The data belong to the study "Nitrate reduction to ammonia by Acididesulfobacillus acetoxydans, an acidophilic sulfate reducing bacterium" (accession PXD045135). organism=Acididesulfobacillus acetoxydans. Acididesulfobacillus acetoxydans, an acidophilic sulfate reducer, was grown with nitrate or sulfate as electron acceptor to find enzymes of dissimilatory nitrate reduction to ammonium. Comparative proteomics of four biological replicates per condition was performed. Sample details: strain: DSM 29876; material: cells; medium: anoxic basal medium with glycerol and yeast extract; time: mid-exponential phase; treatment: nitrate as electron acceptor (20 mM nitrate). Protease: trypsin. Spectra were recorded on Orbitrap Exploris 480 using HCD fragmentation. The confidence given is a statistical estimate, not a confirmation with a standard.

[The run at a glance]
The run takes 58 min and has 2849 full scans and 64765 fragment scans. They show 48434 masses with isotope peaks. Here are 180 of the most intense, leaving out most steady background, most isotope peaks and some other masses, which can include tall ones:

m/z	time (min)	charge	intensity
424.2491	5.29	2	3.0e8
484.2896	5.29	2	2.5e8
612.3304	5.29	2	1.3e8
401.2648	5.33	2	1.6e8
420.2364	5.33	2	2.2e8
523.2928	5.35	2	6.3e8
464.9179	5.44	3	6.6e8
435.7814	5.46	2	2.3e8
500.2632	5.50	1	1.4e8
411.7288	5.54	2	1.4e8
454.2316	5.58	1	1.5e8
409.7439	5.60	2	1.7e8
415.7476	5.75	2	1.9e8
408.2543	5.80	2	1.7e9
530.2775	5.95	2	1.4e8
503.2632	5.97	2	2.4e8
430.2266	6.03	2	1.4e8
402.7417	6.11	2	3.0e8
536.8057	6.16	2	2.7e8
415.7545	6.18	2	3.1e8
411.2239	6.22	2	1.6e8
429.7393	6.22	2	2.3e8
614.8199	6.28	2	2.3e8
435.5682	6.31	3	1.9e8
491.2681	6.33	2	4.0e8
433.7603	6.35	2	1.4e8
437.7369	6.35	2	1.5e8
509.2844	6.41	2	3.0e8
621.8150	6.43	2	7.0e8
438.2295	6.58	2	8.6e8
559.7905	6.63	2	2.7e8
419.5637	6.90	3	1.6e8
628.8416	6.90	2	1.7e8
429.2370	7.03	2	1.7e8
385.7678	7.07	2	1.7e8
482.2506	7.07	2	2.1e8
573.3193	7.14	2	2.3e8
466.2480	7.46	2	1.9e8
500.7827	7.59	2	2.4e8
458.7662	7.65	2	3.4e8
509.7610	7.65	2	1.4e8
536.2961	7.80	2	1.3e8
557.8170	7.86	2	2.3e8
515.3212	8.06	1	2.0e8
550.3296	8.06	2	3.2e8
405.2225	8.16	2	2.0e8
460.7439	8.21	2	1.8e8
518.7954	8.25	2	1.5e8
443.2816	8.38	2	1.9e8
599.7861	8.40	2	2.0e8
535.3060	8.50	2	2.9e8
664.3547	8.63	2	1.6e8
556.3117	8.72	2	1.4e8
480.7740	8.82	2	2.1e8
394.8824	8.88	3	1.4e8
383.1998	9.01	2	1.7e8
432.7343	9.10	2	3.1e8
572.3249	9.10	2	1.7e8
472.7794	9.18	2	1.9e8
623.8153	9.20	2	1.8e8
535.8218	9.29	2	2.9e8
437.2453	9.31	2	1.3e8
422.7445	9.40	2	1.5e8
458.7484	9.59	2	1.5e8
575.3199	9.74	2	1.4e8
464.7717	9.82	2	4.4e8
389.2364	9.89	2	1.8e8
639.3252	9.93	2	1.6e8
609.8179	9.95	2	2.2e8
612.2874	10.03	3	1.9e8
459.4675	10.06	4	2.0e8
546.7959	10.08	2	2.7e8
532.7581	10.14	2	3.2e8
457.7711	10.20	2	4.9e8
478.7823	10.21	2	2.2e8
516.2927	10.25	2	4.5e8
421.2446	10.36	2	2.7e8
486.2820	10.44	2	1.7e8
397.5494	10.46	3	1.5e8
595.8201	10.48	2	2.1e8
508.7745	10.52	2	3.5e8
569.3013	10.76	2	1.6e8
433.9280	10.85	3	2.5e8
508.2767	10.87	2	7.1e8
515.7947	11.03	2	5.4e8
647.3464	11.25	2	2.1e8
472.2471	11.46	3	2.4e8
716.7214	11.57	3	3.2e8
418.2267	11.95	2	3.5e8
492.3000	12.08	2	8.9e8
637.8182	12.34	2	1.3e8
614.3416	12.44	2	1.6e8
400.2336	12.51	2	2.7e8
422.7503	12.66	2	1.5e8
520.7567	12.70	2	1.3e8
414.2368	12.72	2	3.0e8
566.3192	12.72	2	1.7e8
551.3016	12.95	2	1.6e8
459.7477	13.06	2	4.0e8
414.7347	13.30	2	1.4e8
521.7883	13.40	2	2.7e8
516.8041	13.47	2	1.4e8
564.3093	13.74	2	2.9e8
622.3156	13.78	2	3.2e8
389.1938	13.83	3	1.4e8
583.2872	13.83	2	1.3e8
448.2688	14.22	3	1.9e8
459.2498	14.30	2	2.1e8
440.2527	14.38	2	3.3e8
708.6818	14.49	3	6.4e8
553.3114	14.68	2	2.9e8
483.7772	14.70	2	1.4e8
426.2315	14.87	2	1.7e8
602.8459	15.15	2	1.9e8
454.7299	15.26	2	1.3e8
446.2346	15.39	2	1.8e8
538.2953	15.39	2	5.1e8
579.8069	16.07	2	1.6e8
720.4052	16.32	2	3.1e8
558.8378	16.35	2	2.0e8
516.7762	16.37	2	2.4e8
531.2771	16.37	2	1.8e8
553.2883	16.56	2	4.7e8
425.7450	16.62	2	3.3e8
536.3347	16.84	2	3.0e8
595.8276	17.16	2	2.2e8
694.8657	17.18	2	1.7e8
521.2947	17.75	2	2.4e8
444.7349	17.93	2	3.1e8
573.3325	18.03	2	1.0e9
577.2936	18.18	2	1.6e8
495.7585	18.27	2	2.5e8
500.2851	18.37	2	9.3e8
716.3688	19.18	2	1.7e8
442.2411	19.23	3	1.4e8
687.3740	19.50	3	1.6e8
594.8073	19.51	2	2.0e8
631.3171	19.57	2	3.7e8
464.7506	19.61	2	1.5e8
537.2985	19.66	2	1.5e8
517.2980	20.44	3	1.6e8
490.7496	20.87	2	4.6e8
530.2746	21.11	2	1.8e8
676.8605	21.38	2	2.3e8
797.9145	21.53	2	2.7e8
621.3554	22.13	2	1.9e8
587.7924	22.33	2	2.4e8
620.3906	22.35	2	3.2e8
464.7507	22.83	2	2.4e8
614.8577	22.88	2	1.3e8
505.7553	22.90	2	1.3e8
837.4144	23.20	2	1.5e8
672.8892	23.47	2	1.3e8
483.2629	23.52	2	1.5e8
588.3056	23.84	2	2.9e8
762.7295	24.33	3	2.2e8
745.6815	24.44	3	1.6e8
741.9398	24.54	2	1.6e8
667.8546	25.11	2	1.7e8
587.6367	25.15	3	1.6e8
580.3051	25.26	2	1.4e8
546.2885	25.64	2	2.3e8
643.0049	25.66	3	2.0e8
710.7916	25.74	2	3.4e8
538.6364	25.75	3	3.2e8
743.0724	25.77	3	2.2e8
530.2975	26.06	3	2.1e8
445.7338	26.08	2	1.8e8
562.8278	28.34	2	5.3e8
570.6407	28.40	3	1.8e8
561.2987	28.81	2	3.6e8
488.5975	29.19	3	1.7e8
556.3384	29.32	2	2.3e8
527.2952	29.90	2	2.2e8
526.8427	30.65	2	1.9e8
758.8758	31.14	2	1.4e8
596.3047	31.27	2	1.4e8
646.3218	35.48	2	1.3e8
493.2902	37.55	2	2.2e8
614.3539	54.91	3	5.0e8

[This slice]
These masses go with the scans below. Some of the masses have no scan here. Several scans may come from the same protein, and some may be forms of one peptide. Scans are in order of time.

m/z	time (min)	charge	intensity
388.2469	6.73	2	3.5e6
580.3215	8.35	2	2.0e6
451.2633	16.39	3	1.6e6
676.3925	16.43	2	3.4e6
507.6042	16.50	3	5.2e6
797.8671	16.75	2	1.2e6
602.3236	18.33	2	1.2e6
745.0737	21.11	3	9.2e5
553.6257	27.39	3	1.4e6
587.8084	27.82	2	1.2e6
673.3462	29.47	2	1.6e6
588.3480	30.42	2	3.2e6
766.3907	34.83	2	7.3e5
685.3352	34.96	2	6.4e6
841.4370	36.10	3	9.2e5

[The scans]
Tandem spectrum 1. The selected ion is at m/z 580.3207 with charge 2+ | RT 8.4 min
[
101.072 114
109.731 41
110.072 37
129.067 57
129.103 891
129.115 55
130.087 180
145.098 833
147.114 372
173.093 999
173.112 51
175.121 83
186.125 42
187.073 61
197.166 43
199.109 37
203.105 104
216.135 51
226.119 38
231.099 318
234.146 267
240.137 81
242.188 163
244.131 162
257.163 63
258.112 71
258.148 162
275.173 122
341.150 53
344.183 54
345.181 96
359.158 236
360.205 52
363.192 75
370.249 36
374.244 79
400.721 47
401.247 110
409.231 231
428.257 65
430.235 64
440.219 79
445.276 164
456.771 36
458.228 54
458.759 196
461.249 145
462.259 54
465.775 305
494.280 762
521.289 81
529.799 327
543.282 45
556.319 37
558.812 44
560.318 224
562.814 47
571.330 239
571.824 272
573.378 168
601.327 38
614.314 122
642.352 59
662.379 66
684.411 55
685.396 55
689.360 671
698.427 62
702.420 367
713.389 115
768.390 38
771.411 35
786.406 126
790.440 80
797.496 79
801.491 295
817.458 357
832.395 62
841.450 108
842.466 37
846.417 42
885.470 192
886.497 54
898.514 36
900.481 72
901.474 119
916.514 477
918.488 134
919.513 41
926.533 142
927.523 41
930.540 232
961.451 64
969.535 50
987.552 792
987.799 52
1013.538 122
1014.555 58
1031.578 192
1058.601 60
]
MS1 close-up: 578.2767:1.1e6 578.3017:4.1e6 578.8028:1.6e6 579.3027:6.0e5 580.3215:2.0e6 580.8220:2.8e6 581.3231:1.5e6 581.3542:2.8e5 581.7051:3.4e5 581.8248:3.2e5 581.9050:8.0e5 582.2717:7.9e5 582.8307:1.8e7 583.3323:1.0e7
Fragment matches:
- immonium Q, 101.072
- y1-H2O, 129.103
- y1-NH3, 130.087
- a2, 145.098
- y1, 147.114
- b2, 173.093
- internal AD, 187.073
- a3, 216.135
- b3-H2O, 226.119
- b3, 244.131
- y2-H2O, 257.163
- internal AAD, 258.112
- y2-NH3, 258.148
- y2, 275.173
- b4-H2O, 341.150
- b4, 359.158
- y3, 374.244
- y7 2+, 401.247
- y4-NH3, 428.257
- a5, 430.235
- b5-H2O, 440.219
- y4, 445.276
- b5, 458.228
- y8 2+, 458.759
- y9 2+, 494.280
- y10-NH3 2+, 521.289
- y10 2+, 529.799
- y5, 573.378
- y6-H2O, 684.411
- y6-NH3, 685.396
- y6, 702.420
- b8-H2O, 768.390
- b8, 786.406
- y7, 801.491
- b9, 885.470
- y8-H2O, 898.514
- y8, 916.514
- y9-H2O, 969.535
- y9, 987.552
- b10, 1013.538
- y10, 1058.601
Call: TAADVEKAVQK - very high
Likely also present: TELKEVTGQR [z=2] - y1 175.121, b2 231.099, b3 344.183, y4 461.249, y5 560.318, b5 601.327, y6 689.360, y7 817.458, y8 930.540

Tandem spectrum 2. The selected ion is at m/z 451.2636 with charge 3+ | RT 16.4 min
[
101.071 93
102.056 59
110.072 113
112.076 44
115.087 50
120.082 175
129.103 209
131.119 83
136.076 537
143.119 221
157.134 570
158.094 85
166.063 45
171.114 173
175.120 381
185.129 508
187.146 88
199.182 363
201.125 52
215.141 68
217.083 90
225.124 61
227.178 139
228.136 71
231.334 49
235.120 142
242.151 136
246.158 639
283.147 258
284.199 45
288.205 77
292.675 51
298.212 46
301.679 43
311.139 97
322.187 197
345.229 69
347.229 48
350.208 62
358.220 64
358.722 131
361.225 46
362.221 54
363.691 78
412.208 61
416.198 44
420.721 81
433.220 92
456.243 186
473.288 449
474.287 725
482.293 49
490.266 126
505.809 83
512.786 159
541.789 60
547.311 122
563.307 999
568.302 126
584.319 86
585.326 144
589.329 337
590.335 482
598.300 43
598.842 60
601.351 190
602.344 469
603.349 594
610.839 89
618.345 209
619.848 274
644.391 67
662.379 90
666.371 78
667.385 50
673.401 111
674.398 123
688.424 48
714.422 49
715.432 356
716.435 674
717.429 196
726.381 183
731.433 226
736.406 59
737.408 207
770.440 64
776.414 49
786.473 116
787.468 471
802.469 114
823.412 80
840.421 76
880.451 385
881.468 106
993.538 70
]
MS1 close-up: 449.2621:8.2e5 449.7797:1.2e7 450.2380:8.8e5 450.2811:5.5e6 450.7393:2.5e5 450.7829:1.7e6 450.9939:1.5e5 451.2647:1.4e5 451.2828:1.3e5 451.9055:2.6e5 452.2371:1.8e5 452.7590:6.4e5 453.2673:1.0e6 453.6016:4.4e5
Fragment matches:
- immonium E, 102.056
- y1-NH3, 158.094
- y1, 175.120
- a2, 199.182
- b2, 227.178
- y2, 246.158
- y7-NH3 2+, 412.208
- y7 2+, 420.721
- y8 2+, 456.243
- y9 2+, 512.786
- y10 2+, 563.307
- b11 2+, 589.329
- y11-H2O 2+, 610.839
- y11 2+, 619.848
- y7-NH3, 823.412
- y7, 840.421
Call: ILTLAPERPDAR - very high
Likely also present: VALALTEGK [z=2] - b2 171.114, b3 284.199, y5 547.311, y6 618.345, y7 731.433, y8 802.469

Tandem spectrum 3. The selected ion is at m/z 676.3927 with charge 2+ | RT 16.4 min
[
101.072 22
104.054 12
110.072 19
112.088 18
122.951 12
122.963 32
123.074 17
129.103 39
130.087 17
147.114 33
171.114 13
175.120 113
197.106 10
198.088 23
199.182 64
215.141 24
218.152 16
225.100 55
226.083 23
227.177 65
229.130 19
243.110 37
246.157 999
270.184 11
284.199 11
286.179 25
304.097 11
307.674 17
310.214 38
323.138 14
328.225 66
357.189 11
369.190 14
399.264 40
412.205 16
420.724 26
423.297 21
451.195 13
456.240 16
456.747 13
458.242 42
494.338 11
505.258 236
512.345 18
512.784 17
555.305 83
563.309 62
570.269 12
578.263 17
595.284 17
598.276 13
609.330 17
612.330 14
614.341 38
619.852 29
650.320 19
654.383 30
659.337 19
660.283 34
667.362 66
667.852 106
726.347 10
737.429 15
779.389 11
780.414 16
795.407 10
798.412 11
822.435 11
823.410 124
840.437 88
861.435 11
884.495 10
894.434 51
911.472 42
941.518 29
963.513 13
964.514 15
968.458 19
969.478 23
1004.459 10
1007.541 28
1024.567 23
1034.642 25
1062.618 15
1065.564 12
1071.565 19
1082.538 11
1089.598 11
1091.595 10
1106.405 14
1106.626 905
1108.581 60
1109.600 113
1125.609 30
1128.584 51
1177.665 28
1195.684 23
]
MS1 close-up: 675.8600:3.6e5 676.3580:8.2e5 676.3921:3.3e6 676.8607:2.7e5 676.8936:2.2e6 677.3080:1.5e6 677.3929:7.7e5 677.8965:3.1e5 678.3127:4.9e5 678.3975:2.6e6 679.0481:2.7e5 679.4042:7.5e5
The same neutral mass as scan 2, at another charge and at about the same time. The peaks in common include scan 2's y1, y2, y7, y7 2+, y8 2+, y9 2+, y10 2+ and y11 2+.
Fragment matches:
- immonium R-NH3, 112.088
- y1, 175.120
- a2, 199.182
- internal LT, 215.141
- b2, 227.177
- y2-NH3, 229.130
- y2, 246.157
- internal TLA, 286.179
- b3-H2O, 310.214
- b3, 328.225
- internal RPD, 369.190
- internal LTLA, 399.264
- y7-NH3 2+, 412.205
- y7 2+, 420.724
- b4-H2O, 423.297
- y8 2+, 456.240
- y4, 458.242
- b5-H2O, 494.338
- b5, 512.345
- y9 2+, 512.784
- y10 2+, 563.309
- internal PERPD, 595.284
- y5, 614.341
- y11 2+, 619.852
- y7-H2O, 822.435
- y7-NH3, 823.410
- y7, 840.437
- y8, 911.472
- y9-NH3, 1007.541
- y9, 1024.567
- b10-NH3, 1089.598
- b10, 1106.626
- y10-NH3, 1108.581
- y10, 1125.609
- b11, 1177.665
Call: ILTLAPERPDAR - very high
Likely also present: QNPAGFKYDLAK [z=2] - y1 147.114, y2 218.152, b2 243.110, y5 609.330, y6 737.429, y7 884.495, y8 941.518, y10 1109.600

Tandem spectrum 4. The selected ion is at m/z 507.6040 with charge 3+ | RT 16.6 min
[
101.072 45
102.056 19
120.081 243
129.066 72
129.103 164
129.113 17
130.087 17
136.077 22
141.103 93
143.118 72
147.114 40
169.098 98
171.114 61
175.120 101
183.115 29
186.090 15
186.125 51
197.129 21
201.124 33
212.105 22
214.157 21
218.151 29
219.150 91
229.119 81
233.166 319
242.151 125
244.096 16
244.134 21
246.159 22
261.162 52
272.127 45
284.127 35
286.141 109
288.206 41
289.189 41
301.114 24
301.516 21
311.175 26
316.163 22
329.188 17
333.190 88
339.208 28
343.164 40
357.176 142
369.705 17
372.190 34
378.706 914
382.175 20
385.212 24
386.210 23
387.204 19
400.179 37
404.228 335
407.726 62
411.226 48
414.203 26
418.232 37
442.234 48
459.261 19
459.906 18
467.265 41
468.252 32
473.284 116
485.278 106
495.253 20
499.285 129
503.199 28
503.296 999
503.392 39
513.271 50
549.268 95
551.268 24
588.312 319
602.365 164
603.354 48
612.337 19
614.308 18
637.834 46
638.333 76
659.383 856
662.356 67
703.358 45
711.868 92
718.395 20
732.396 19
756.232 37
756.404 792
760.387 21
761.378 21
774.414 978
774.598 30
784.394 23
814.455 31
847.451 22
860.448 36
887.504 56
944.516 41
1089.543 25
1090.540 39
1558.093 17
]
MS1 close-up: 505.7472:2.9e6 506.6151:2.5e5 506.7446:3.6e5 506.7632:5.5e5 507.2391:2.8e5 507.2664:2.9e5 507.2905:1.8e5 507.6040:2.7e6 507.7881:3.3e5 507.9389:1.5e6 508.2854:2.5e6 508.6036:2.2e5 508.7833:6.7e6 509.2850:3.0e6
Fragment matches:
- immonium Q, 101.072
- immonium E, 102.056
- immonium F, 120.081
- y1-H2O, 129.103
- y1-NH3, 130.087
- y1, 147.114
- y2-NH3, 201.124
- y2, 218.151
- a2, 219.150
- y3, 289.189
- y7-NH3 2+, 387.204
- y4, 418.232
- y5, 549.268
- y13 2+, 637.834
- y6, 662.356
- y11, 1089.543
Call: VFGKGNAGQIMEAAK - high
Likely also present: AGLDGVVASAR [z=2] - b2 129.066, y1 175.120, b3 242.151, y2 246.159, y3 333.190, y4 404.228, b5 414.203, y5 503.296, b6 513.271, y6 602.365, b7 612.337, y8 774.414, y9 887.504, y10 944.516

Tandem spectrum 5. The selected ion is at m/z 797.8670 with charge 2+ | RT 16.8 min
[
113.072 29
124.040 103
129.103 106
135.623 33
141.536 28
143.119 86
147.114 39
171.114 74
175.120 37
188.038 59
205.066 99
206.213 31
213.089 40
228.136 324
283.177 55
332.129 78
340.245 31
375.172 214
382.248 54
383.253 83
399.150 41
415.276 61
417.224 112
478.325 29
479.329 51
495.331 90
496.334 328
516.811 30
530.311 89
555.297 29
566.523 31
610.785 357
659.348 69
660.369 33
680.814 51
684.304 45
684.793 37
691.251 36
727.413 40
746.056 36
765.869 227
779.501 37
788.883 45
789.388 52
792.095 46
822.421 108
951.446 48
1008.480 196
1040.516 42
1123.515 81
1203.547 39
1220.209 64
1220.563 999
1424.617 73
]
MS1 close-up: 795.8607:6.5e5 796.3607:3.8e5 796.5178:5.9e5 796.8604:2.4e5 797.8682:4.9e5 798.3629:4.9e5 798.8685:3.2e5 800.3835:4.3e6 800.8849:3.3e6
Fragment matches:
- a2, 143.119
- b2, 171.114
- y1, 175.120
- internal GM(ox), 205.066
- internal PD, 213.089
- b3, 228.136
- b4, 375.172
- y4, 417.224
- y5, 530.311
- y11 2+, 610.785
- y6, 659.348
- y12 2+, 684.304
- parent-CH4SO 2+, 765.869
- y7, 822.421
- y9, 1008.480
- y10, 1123.515
- y11-NH3, 1203.547
- y11, 1220.563
- y13, 1424.617
Call: AVGM(ox)PDGEYELGGQR - very high

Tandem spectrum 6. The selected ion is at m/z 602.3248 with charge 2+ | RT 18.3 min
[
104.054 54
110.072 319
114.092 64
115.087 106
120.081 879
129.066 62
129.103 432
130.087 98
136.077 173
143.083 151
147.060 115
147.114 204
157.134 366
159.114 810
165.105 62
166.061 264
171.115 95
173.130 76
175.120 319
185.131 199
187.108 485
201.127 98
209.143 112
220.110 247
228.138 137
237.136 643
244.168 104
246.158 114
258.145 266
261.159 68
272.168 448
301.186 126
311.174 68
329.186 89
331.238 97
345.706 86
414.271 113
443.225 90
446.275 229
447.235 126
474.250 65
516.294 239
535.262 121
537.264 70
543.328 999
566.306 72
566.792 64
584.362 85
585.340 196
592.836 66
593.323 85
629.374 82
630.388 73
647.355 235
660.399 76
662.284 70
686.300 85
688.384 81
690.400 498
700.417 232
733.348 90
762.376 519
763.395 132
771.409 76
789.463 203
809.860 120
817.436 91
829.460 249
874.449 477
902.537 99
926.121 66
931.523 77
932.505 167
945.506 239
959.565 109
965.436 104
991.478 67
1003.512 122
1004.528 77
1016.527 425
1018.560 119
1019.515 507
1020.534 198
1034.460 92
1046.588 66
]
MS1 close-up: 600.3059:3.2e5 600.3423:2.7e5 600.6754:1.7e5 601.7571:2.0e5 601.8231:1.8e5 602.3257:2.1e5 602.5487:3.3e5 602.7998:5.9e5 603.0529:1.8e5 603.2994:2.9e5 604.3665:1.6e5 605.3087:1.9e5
Fragment matches:
- a2, 157.134
- y1, 175.120
- b2, 185.131
- a3, 244.168
- b3, 272.168
- b4-H2O, 311.174
- b4, 329.186
- y4, 447.235
- y11 2+, 566.792
- parent-H2O 2+, 593.323
- y6, 647.355
- y7, 762.376
- y9, 932.505
- y10, 1019.515
Call: ALSGIDSLQSGR - high
Likely also present: VHPNSHVNMGQSTNDVFPTAVR [z=4] - b2 237.136, y4 446.275, y5 543.328, y6 690.400, y7 789.463

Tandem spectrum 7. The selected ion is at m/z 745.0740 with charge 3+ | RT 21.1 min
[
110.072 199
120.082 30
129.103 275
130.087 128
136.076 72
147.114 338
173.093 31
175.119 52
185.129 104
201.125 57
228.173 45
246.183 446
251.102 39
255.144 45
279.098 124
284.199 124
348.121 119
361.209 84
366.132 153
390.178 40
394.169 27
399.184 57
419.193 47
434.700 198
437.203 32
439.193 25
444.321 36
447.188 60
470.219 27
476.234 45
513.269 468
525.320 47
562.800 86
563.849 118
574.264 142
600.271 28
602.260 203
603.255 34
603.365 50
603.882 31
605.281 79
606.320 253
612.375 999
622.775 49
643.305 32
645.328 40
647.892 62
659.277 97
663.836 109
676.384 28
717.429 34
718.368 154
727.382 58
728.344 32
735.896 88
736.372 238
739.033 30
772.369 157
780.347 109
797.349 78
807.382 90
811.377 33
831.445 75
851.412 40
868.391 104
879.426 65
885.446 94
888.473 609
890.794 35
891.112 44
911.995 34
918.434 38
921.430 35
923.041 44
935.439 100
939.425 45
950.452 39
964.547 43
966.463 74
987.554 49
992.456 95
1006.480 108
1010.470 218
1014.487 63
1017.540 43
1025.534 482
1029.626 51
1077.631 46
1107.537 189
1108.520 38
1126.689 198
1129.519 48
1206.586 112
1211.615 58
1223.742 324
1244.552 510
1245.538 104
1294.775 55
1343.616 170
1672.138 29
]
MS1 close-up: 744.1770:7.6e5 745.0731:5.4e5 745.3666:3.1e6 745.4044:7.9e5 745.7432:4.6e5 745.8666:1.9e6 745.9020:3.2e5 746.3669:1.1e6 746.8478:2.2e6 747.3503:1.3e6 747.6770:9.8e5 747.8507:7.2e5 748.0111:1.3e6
Fragment matches:
- y1-H2O, 129.103
- y1-NH3, 130.087
- y1, 147.114
- b5-NH3, 394.169
- y4, 444.321
- y11 2+, 563.849
- y12-H2O 2+, 603.365
- y12 2+, 612.375
- y13 2+, 647.892
- b10, 797.349
- b11, 868.391
- b12-H2O, 921.430
- b12, 939.425
- b13-H2O, 992.456
- b13, 1010.470
- y10, 1029.626
- b14, 1107.537
- y11, 1126.689
- y12, 1223.742
- y13, 1294.775
Call: GPGAQGGGSQAAAPPGTALKDIAIK - high
Likely also present: YDSVHGILEDDVK [z=2] - y2 246.183, b2 279.098, y3 361.209, b3 366.132, b5 602.260, y5 605.281, b6 659.277, y6 718.368, b7 772.369, y7 831.445, b8 885.446, y8 888.473, b9 1014.487, y9 1025.534, b10 1129.519, b11 1244.552, b12 1343.616

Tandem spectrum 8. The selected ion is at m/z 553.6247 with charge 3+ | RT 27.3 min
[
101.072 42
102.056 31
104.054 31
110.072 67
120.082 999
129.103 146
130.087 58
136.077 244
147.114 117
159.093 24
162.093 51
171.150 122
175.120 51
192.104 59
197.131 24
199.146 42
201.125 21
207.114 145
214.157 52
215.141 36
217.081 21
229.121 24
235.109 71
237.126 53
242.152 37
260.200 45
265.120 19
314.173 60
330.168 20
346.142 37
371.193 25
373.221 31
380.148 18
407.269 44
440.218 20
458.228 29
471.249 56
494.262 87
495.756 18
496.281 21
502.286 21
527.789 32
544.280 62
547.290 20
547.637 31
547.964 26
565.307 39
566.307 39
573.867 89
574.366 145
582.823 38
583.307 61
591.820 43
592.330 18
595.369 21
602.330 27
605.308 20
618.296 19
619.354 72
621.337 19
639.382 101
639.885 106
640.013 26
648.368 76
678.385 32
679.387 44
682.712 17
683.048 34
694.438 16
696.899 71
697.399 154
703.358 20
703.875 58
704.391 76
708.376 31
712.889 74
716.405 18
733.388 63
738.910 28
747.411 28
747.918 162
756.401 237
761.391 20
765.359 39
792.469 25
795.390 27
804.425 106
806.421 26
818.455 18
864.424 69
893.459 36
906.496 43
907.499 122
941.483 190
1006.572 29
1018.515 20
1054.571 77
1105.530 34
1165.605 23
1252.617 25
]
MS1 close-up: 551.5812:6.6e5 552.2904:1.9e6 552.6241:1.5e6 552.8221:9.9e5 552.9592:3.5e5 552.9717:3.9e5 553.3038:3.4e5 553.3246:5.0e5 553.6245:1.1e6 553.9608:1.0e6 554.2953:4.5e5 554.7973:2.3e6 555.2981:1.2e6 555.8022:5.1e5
Fragment matches:
- immonium Q, 101.072
- immonium E, 102.056
- immonium H, 110.072
- immonium F, 120.082
- y1-H2O, 129.103
- y1-NH3, 130.087
- y1, 147.114
- a2, 207.114
- internal IQ-CO, 214.157
- internal SE, 217.081
- b2, 235.109
- internal IQ, 242.152
- y2, 260.200
- internal SEI, 330.168
- b3-H2O, 346.142
- internal EIQ, 371.193
- y3, 407.269
- internal SEIQ, 458.228
- y8 2+, 471.249
- y9 2+, 527.789
- y10-H2O 2+, 582.823
- y10-NH3 2+, 583.307
- y10 2+, 591.820
- y5-NH3, 602.330
- b5, 605.308
- b11-NH3 2+, 618.296
- y5, 619.354
- y11 2+, 648.368
- y12-H2O 2+, 703.875
- y12 2+, 712.889
- y6, 733.388
- y13 2+, 756.401
- y7, 804.425
- y8, 941.483
- y9, 1054.571
- y10-NH3, 1165.605
- b11, 1252.617
Call: FSEIQLHANPDFLK - very high
Likely also present: VVDLLAPYSK [z=2] - b2 199.146, b3 314.173, y4 494.262, y6 678.385, y8 906.496

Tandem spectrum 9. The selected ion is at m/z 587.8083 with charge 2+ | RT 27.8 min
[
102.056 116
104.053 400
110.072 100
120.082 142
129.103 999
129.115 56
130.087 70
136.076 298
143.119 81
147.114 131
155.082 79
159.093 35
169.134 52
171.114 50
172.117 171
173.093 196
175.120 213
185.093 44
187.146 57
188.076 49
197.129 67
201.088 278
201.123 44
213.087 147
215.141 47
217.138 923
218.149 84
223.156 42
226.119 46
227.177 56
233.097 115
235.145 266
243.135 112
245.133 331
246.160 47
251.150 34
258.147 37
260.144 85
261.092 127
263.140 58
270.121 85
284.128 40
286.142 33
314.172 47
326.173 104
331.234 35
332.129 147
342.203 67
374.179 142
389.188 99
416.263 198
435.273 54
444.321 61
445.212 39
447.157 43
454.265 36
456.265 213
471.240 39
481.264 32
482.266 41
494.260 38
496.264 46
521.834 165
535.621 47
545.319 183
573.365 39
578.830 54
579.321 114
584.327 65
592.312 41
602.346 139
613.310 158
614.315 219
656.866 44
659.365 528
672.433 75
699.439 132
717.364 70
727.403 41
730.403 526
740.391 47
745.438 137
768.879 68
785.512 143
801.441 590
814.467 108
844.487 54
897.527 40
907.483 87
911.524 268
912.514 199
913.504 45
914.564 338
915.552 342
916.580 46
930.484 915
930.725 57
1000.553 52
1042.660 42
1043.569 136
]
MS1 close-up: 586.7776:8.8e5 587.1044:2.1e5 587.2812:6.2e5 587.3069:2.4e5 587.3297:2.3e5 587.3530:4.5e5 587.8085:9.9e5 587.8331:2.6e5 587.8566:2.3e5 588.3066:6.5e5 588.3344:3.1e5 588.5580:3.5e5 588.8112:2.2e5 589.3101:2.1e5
Fragment matches:
- immonium E, 102.056
- immonium M, 104.053
- immonium R, 129.115
- immonium W, 159.093
- y1, 175.120
- a2, 217.138
- b2, 245.133
- y2, 246.160
- internal LEA, 314.172
- b3, 374.179
- y4, 416.263
- b4, 445.212
- y5, 602.346
- y6, 659.365
- y7, 730.403
- y8, 801.441
- y9, 930.484
- y10, 1043.569
Call: MLEAAGWGLAR - very high
Likely also present: MKELVELLAK [z=2] - y1 147.114, y2 218.149, b2 260.144, y3 331.234, b3 389.188, y4 444.321, y5 573.365, y6 672.433, y7 785.512, y8 914.564, y9 1042.660

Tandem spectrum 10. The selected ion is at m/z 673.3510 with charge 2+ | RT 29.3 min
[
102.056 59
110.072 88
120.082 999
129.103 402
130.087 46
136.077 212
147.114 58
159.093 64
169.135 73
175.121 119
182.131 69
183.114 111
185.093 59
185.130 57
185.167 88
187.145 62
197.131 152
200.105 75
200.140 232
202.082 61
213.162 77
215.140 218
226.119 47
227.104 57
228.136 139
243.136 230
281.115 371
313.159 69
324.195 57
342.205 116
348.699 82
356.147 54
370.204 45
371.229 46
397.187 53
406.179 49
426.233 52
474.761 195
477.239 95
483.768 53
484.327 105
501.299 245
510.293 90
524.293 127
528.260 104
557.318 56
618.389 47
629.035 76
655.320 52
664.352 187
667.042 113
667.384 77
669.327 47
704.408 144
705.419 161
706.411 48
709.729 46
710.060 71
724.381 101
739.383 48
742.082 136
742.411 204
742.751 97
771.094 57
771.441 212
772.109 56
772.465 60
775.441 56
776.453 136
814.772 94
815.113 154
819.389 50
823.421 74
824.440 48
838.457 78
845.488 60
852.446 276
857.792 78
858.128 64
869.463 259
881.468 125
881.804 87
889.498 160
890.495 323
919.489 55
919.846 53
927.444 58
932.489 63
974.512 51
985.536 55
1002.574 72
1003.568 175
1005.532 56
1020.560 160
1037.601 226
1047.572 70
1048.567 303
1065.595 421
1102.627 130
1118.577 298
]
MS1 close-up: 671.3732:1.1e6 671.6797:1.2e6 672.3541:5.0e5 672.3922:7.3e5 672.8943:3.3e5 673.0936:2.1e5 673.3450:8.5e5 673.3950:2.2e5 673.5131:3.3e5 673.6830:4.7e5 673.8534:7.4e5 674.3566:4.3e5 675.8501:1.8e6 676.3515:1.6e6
Fragment matches:
- immonium E, 102.056
- immonium F, 120.082
- immonium W, 159.093
- a2, 200.140
- b2, 228.136
- y2, 281.115
- b5 2+, 342.205
- b3-NH3, 397.187
- b7-H2O 2+, 426.233
- b8-H2O 2+, 474.761
- y4, 477.239
- b8 2+, 483.768
- b9-H2O 2+, 524.293
- parent-H2O 2+, 664.352
- b7-NH3, 852.446
- b7, 869.463
- y8, 932.489
- a9, 1037.601
- b9-H2O, 1047.572
- b9-NH3, 1048.567
- b9, 1065.595
- y9, 1118.577
Call: QVWLRGEPVFD - very high

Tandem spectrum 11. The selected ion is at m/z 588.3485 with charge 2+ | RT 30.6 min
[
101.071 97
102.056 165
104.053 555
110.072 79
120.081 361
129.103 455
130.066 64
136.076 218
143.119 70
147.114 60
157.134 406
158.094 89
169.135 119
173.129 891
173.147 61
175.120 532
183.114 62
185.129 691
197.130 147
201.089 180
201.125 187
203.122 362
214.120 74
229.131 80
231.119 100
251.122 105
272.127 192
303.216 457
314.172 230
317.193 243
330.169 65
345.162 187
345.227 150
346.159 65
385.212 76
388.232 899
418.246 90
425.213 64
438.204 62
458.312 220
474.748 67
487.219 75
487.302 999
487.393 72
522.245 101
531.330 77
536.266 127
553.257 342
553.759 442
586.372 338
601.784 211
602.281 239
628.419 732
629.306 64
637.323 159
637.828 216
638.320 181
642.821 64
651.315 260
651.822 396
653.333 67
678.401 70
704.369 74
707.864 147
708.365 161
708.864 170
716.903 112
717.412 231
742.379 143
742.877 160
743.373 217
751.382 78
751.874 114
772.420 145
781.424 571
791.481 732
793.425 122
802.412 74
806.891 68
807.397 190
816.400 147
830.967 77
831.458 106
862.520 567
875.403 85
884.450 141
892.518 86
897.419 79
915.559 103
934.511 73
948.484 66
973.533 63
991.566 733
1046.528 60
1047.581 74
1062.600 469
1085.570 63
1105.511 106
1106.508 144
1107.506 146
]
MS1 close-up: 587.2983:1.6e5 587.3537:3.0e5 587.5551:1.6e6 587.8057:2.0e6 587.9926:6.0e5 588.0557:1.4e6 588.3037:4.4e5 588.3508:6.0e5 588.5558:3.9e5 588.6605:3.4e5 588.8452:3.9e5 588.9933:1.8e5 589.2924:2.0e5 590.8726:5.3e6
Fragment matches:
- immonium E, 102.056
- immonium Y, 136.076
- a2, 157.134
- y1-NH3, 158.094
- y1, 175.120
- b2, 185.129
- internal AEA, 272.127
- b3, 314.172
- y3, 345.227
- b4, 385.212
- y4, 458.312
- y6, 628.419
- y7, 791.481
- b8, 831.458
- y8, 862.520
- y9, 991.566
- y10, 1062.600
Call: IAEAYGILGIR - very high
Likely also present: MVNIAMHGHNPVLSEMVVAAAR [z=4] - b2 231.119, y3 317.193, b3 345.162, y4 388.232, y5 487.302, y6 586.372, y7 717.412, b10 1105.511

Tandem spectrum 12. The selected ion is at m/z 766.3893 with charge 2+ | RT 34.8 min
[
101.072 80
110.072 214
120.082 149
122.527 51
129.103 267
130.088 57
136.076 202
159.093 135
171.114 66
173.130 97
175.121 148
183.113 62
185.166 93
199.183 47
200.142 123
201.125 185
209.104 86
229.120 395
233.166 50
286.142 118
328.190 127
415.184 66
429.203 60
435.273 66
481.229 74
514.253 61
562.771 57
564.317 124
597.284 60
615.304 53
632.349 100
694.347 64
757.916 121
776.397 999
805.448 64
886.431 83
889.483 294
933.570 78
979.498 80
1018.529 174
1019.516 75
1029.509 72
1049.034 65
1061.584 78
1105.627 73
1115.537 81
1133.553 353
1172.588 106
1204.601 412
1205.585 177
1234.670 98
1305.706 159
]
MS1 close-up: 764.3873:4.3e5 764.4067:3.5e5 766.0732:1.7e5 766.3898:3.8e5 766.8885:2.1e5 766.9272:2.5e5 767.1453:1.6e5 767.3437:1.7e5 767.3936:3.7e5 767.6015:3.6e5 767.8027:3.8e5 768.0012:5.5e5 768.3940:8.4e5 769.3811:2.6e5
Fragment matches:
- immonium F, 120.082
- internal VA, 171.114
- y1, 175.121
- a2, 201.125
- b2, 229.120
- internal DVA, 286.142
- b3, 328.190
- internal VADE, 415.184
- internal ADEL, 429.203
- y3, 435.273
- b5, 514.253
- y4, 564.317
- y6, 776.397
- y7, 889.483
- y8, 1018.529
- y9-H2O, 1115.537
- y9, 1133.553
- y10, 1204.601
Call: LDVADELPDEFIR - very high

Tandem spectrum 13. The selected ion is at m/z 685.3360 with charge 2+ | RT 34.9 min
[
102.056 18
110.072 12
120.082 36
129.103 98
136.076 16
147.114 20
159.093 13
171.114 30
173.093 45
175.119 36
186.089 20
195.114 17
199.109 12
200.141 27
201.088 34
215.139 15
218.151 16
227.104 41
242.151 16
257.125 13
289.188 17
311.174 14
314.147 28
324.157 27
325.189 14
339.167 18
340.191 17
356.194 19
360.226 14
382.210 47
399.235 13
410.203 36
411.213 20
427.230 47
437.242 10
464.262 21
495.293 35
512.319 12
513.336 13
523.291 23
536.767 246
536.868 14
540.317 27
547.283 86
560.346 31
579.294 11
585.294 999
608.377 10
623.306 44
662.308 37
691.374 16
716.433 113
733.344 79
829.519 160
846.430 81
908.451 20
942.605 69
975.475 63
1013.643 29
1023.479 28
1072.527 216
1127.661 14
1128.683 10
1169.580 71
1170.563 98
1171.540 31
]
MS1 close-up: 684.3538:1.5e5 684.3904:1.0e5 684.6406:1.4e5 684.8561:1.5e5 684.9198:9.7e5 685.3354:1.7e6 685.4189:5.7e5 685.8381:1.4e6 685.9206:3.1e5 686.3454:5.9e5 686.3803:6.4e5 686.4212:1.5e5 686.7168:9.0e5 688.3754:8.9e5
Fragment matches:
- immonium E, 102.056
- immonium W, 159.093
- a2, 173.093
- y1, 175.119
- internal PP, 195.114
- internal EP-CO, 199.109
- b2, 201.088
- internal EP, 227.104
- internal EPP, 324.157
- internal PEI, 340.191
- internal PPEI, 437.242
- y8 2+, 536.767
- y3, 547.283
- y9 2+, 585.294
- internal PPEIAD, 623.306
- y4, 662.308
- y5, 733.344
- y6, 846.430
- y7, 975.475
- y8, 1072.527
- y9, 1169.580
Call: AEPPEIADWWR - very high
Likely also present: LGANAILGVSLAAAK [z=2] - y1 147.114, b2 171.114, y2 218.151, b3 242.151, y3 289.188, b4 356.194, y4 360.226, b5 427.230, b6 540.317, y6 560.346, y8 716.433, y9 829.519, y10 942.605, y11 1013.643

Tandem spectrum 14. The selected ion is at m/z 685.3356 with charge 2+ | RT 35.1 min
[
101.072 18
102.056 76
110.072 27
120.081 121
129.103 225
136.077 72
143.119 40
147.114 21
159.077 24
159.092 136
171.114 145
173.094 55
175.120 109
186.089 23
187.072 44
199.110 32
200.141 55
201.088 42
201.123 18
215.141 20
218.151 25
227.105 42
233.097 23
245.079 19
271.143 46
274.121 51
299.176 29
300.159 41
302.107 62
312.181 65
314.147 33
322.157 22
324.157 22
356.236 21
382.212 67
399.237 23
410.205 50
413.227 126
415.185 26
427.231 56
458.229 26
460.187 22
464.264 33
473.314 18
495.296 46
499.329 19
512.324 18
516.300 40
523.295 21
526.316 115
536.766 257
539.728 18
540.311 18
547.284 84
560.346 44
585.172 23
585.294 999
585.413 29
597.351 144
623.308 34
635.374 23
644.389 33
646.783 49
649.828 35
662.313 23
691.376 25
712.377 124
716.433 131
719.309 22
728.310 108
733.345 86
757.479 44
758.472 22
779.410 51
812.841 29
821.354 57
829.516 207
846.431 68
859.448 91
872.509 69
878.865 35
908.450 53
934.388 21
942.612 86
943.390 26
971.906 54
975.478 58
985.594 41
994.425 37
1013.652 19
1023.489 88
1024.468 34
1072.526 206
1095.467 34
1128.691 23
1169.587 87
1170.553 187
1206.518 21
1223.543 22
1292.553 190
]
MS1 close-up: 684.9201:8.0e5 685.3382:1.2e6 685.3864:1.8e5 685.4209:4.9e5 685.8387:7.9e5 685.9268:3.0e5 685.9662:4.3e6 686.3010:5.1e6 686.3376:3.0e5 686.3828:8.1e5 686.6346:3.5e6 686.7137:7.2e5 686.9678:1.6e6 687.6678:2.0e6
Same precursor as scan 13 and at about the same time. Recurring here: scan 13's y4, y5, y6, y7, y8, y8 2+, y9 and y9 2+.
Fragment matches:
- immonium E, 102.056
- immonium W, 159.092
- a2, 173.094
- y1, 175.120
- b2, 201.088
- internal IAD, 300.159
- internal EPP, 324.157
- y8 2+, 536.766
- y3, 547.284
- y9 2+, 585.294
- internal PPEIAD, 623.308
- y10 2+, 649.828
- y4, 662.313
- y5, 733.345
- y6, 846.431
- y7, 975.478
- y8, 1072.526
- y9, 1169.587
Call: AEPPEIADWWR - very high
Likely also present: LGANAILGVSLAAAK [z=2] - y1 147.114, b2 171.114, y2 218.151, b5 427.231, y5 473.314, y6 560.346, y8 716.433, y9 829.516

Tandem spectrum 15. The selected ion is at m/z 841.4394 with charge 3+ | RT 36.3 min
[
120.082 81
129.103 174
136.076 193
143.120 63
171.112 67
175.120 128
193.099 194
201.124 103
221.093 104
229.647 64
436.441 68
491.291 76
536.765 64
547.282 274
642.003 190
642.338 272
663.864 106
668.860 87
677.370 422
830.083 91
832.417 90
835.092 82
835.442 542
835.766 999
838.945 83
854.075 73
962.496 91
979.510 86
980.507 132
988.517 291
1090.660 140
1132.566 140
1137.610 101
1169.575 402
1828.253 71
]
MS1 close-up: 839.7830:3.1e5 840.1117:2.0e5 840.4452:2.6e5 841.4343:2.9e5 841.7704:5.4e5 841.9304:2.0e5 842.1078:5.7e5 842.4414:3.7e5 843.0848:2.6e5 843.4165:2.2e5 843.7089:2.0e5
Compared with scan 13, the neutral mass is about 1152.64 Da heavier. The peaks in common include that scan's y1, y3, y8 2+ and y9.
Fragment matches:
- y1, 175.120
- y8 2+, 536.765
- y3, 547.282
- b11-NH3 2+, 668.860
- b11 2+, 677.370
- parent-H2O 3+, 835.442
- parent-NH3 3+, 835.766
- b14 2+, 838.945
- y15 2+, 962.496
- b8-H2O, 979.510
- b8-NH3, 980.507
- b17 2+, 988.517
- y18-NH3 2+, 1132.566
- y9, 1169.575
Call: QILEDIRERAEPPEIADWWR - high

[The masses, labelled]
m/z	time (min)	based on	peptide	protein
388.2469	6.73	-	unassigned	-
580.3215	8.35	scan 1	TAADVEKAVQK	Acetolactate synthase (A0A8S0WP40)
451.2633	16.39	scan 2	ILTLAPERPDAR	N-acetylglucosamine-6-phosphate deacetylase (A0A8S0W901)
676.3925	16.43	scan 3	ILTLAPERPDAR	N-acetylglucosamine-6-phosphate deacetylase (A0A8S0W901)
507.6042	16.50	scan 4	VFGKGNAGQIMEAAK	Acetolactate synthase (A0A8S0WP40)
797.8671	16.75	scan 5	AVGM(ox)PDGEYELGGQR	N-acetylglucosamine-6-phosphate deacetylase (A0A8S0W901)
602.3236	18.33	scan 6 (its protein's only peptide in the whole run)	ALSGIDSLQSGR	ABC transporter (A0A8S0WHT2) (rests on one peptide)
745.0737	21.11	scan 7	GPGAQGGGSQAAAPPGTALKDIAIK	Sporulation and spore germination (A0A8S0WKP5)
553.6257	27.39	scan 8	FSEIQLHANPDFLK	Acetolactate synthase (A0A8S0WP40)
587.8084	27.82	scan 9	MLEAAGWGLAR	N-acetylglucosamine-6-phosphate deacetylase (A0A8S0W901)
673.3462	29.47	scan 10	QVWLRGEPVFD	N-acetylglucosamine-6-phosphate deacetylase (A0A8S0W901)
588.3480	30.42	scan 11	IAEAYGILGIR	Acetolactate synthase (A0A8S0WP40)
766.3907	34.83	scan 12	LDVADELPDEFIR	Amylopullulanase (A0A8S0X6R7)
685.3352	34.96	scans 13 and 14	AEPPEIADWWR	Acetolactate synthase (A0A8S0WP40)
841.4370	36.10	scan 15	QILEDIRERAEPPEIADWWR	Acetolactate synthase (A0A8S0WP40)

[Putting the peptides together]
- Scans 1, 4, 8, 11, 13, 14 and 15: 6 peptides of Acetolactate synthase (DEACI_2331, A0A8S0WP40). These scans cover residues 197-211, 337-356, 495-519 and 522-532 of its 568 residues.
- Scans 2, 3, 5, 9 and 10: 4 peptides of N-acetylglucosamine-6-phosphate deacetylase (DEACI_2009, A0A8S0W901). These scans cover residues 191-202, 227-237, 302-316 and 395-405 of its 405 residues.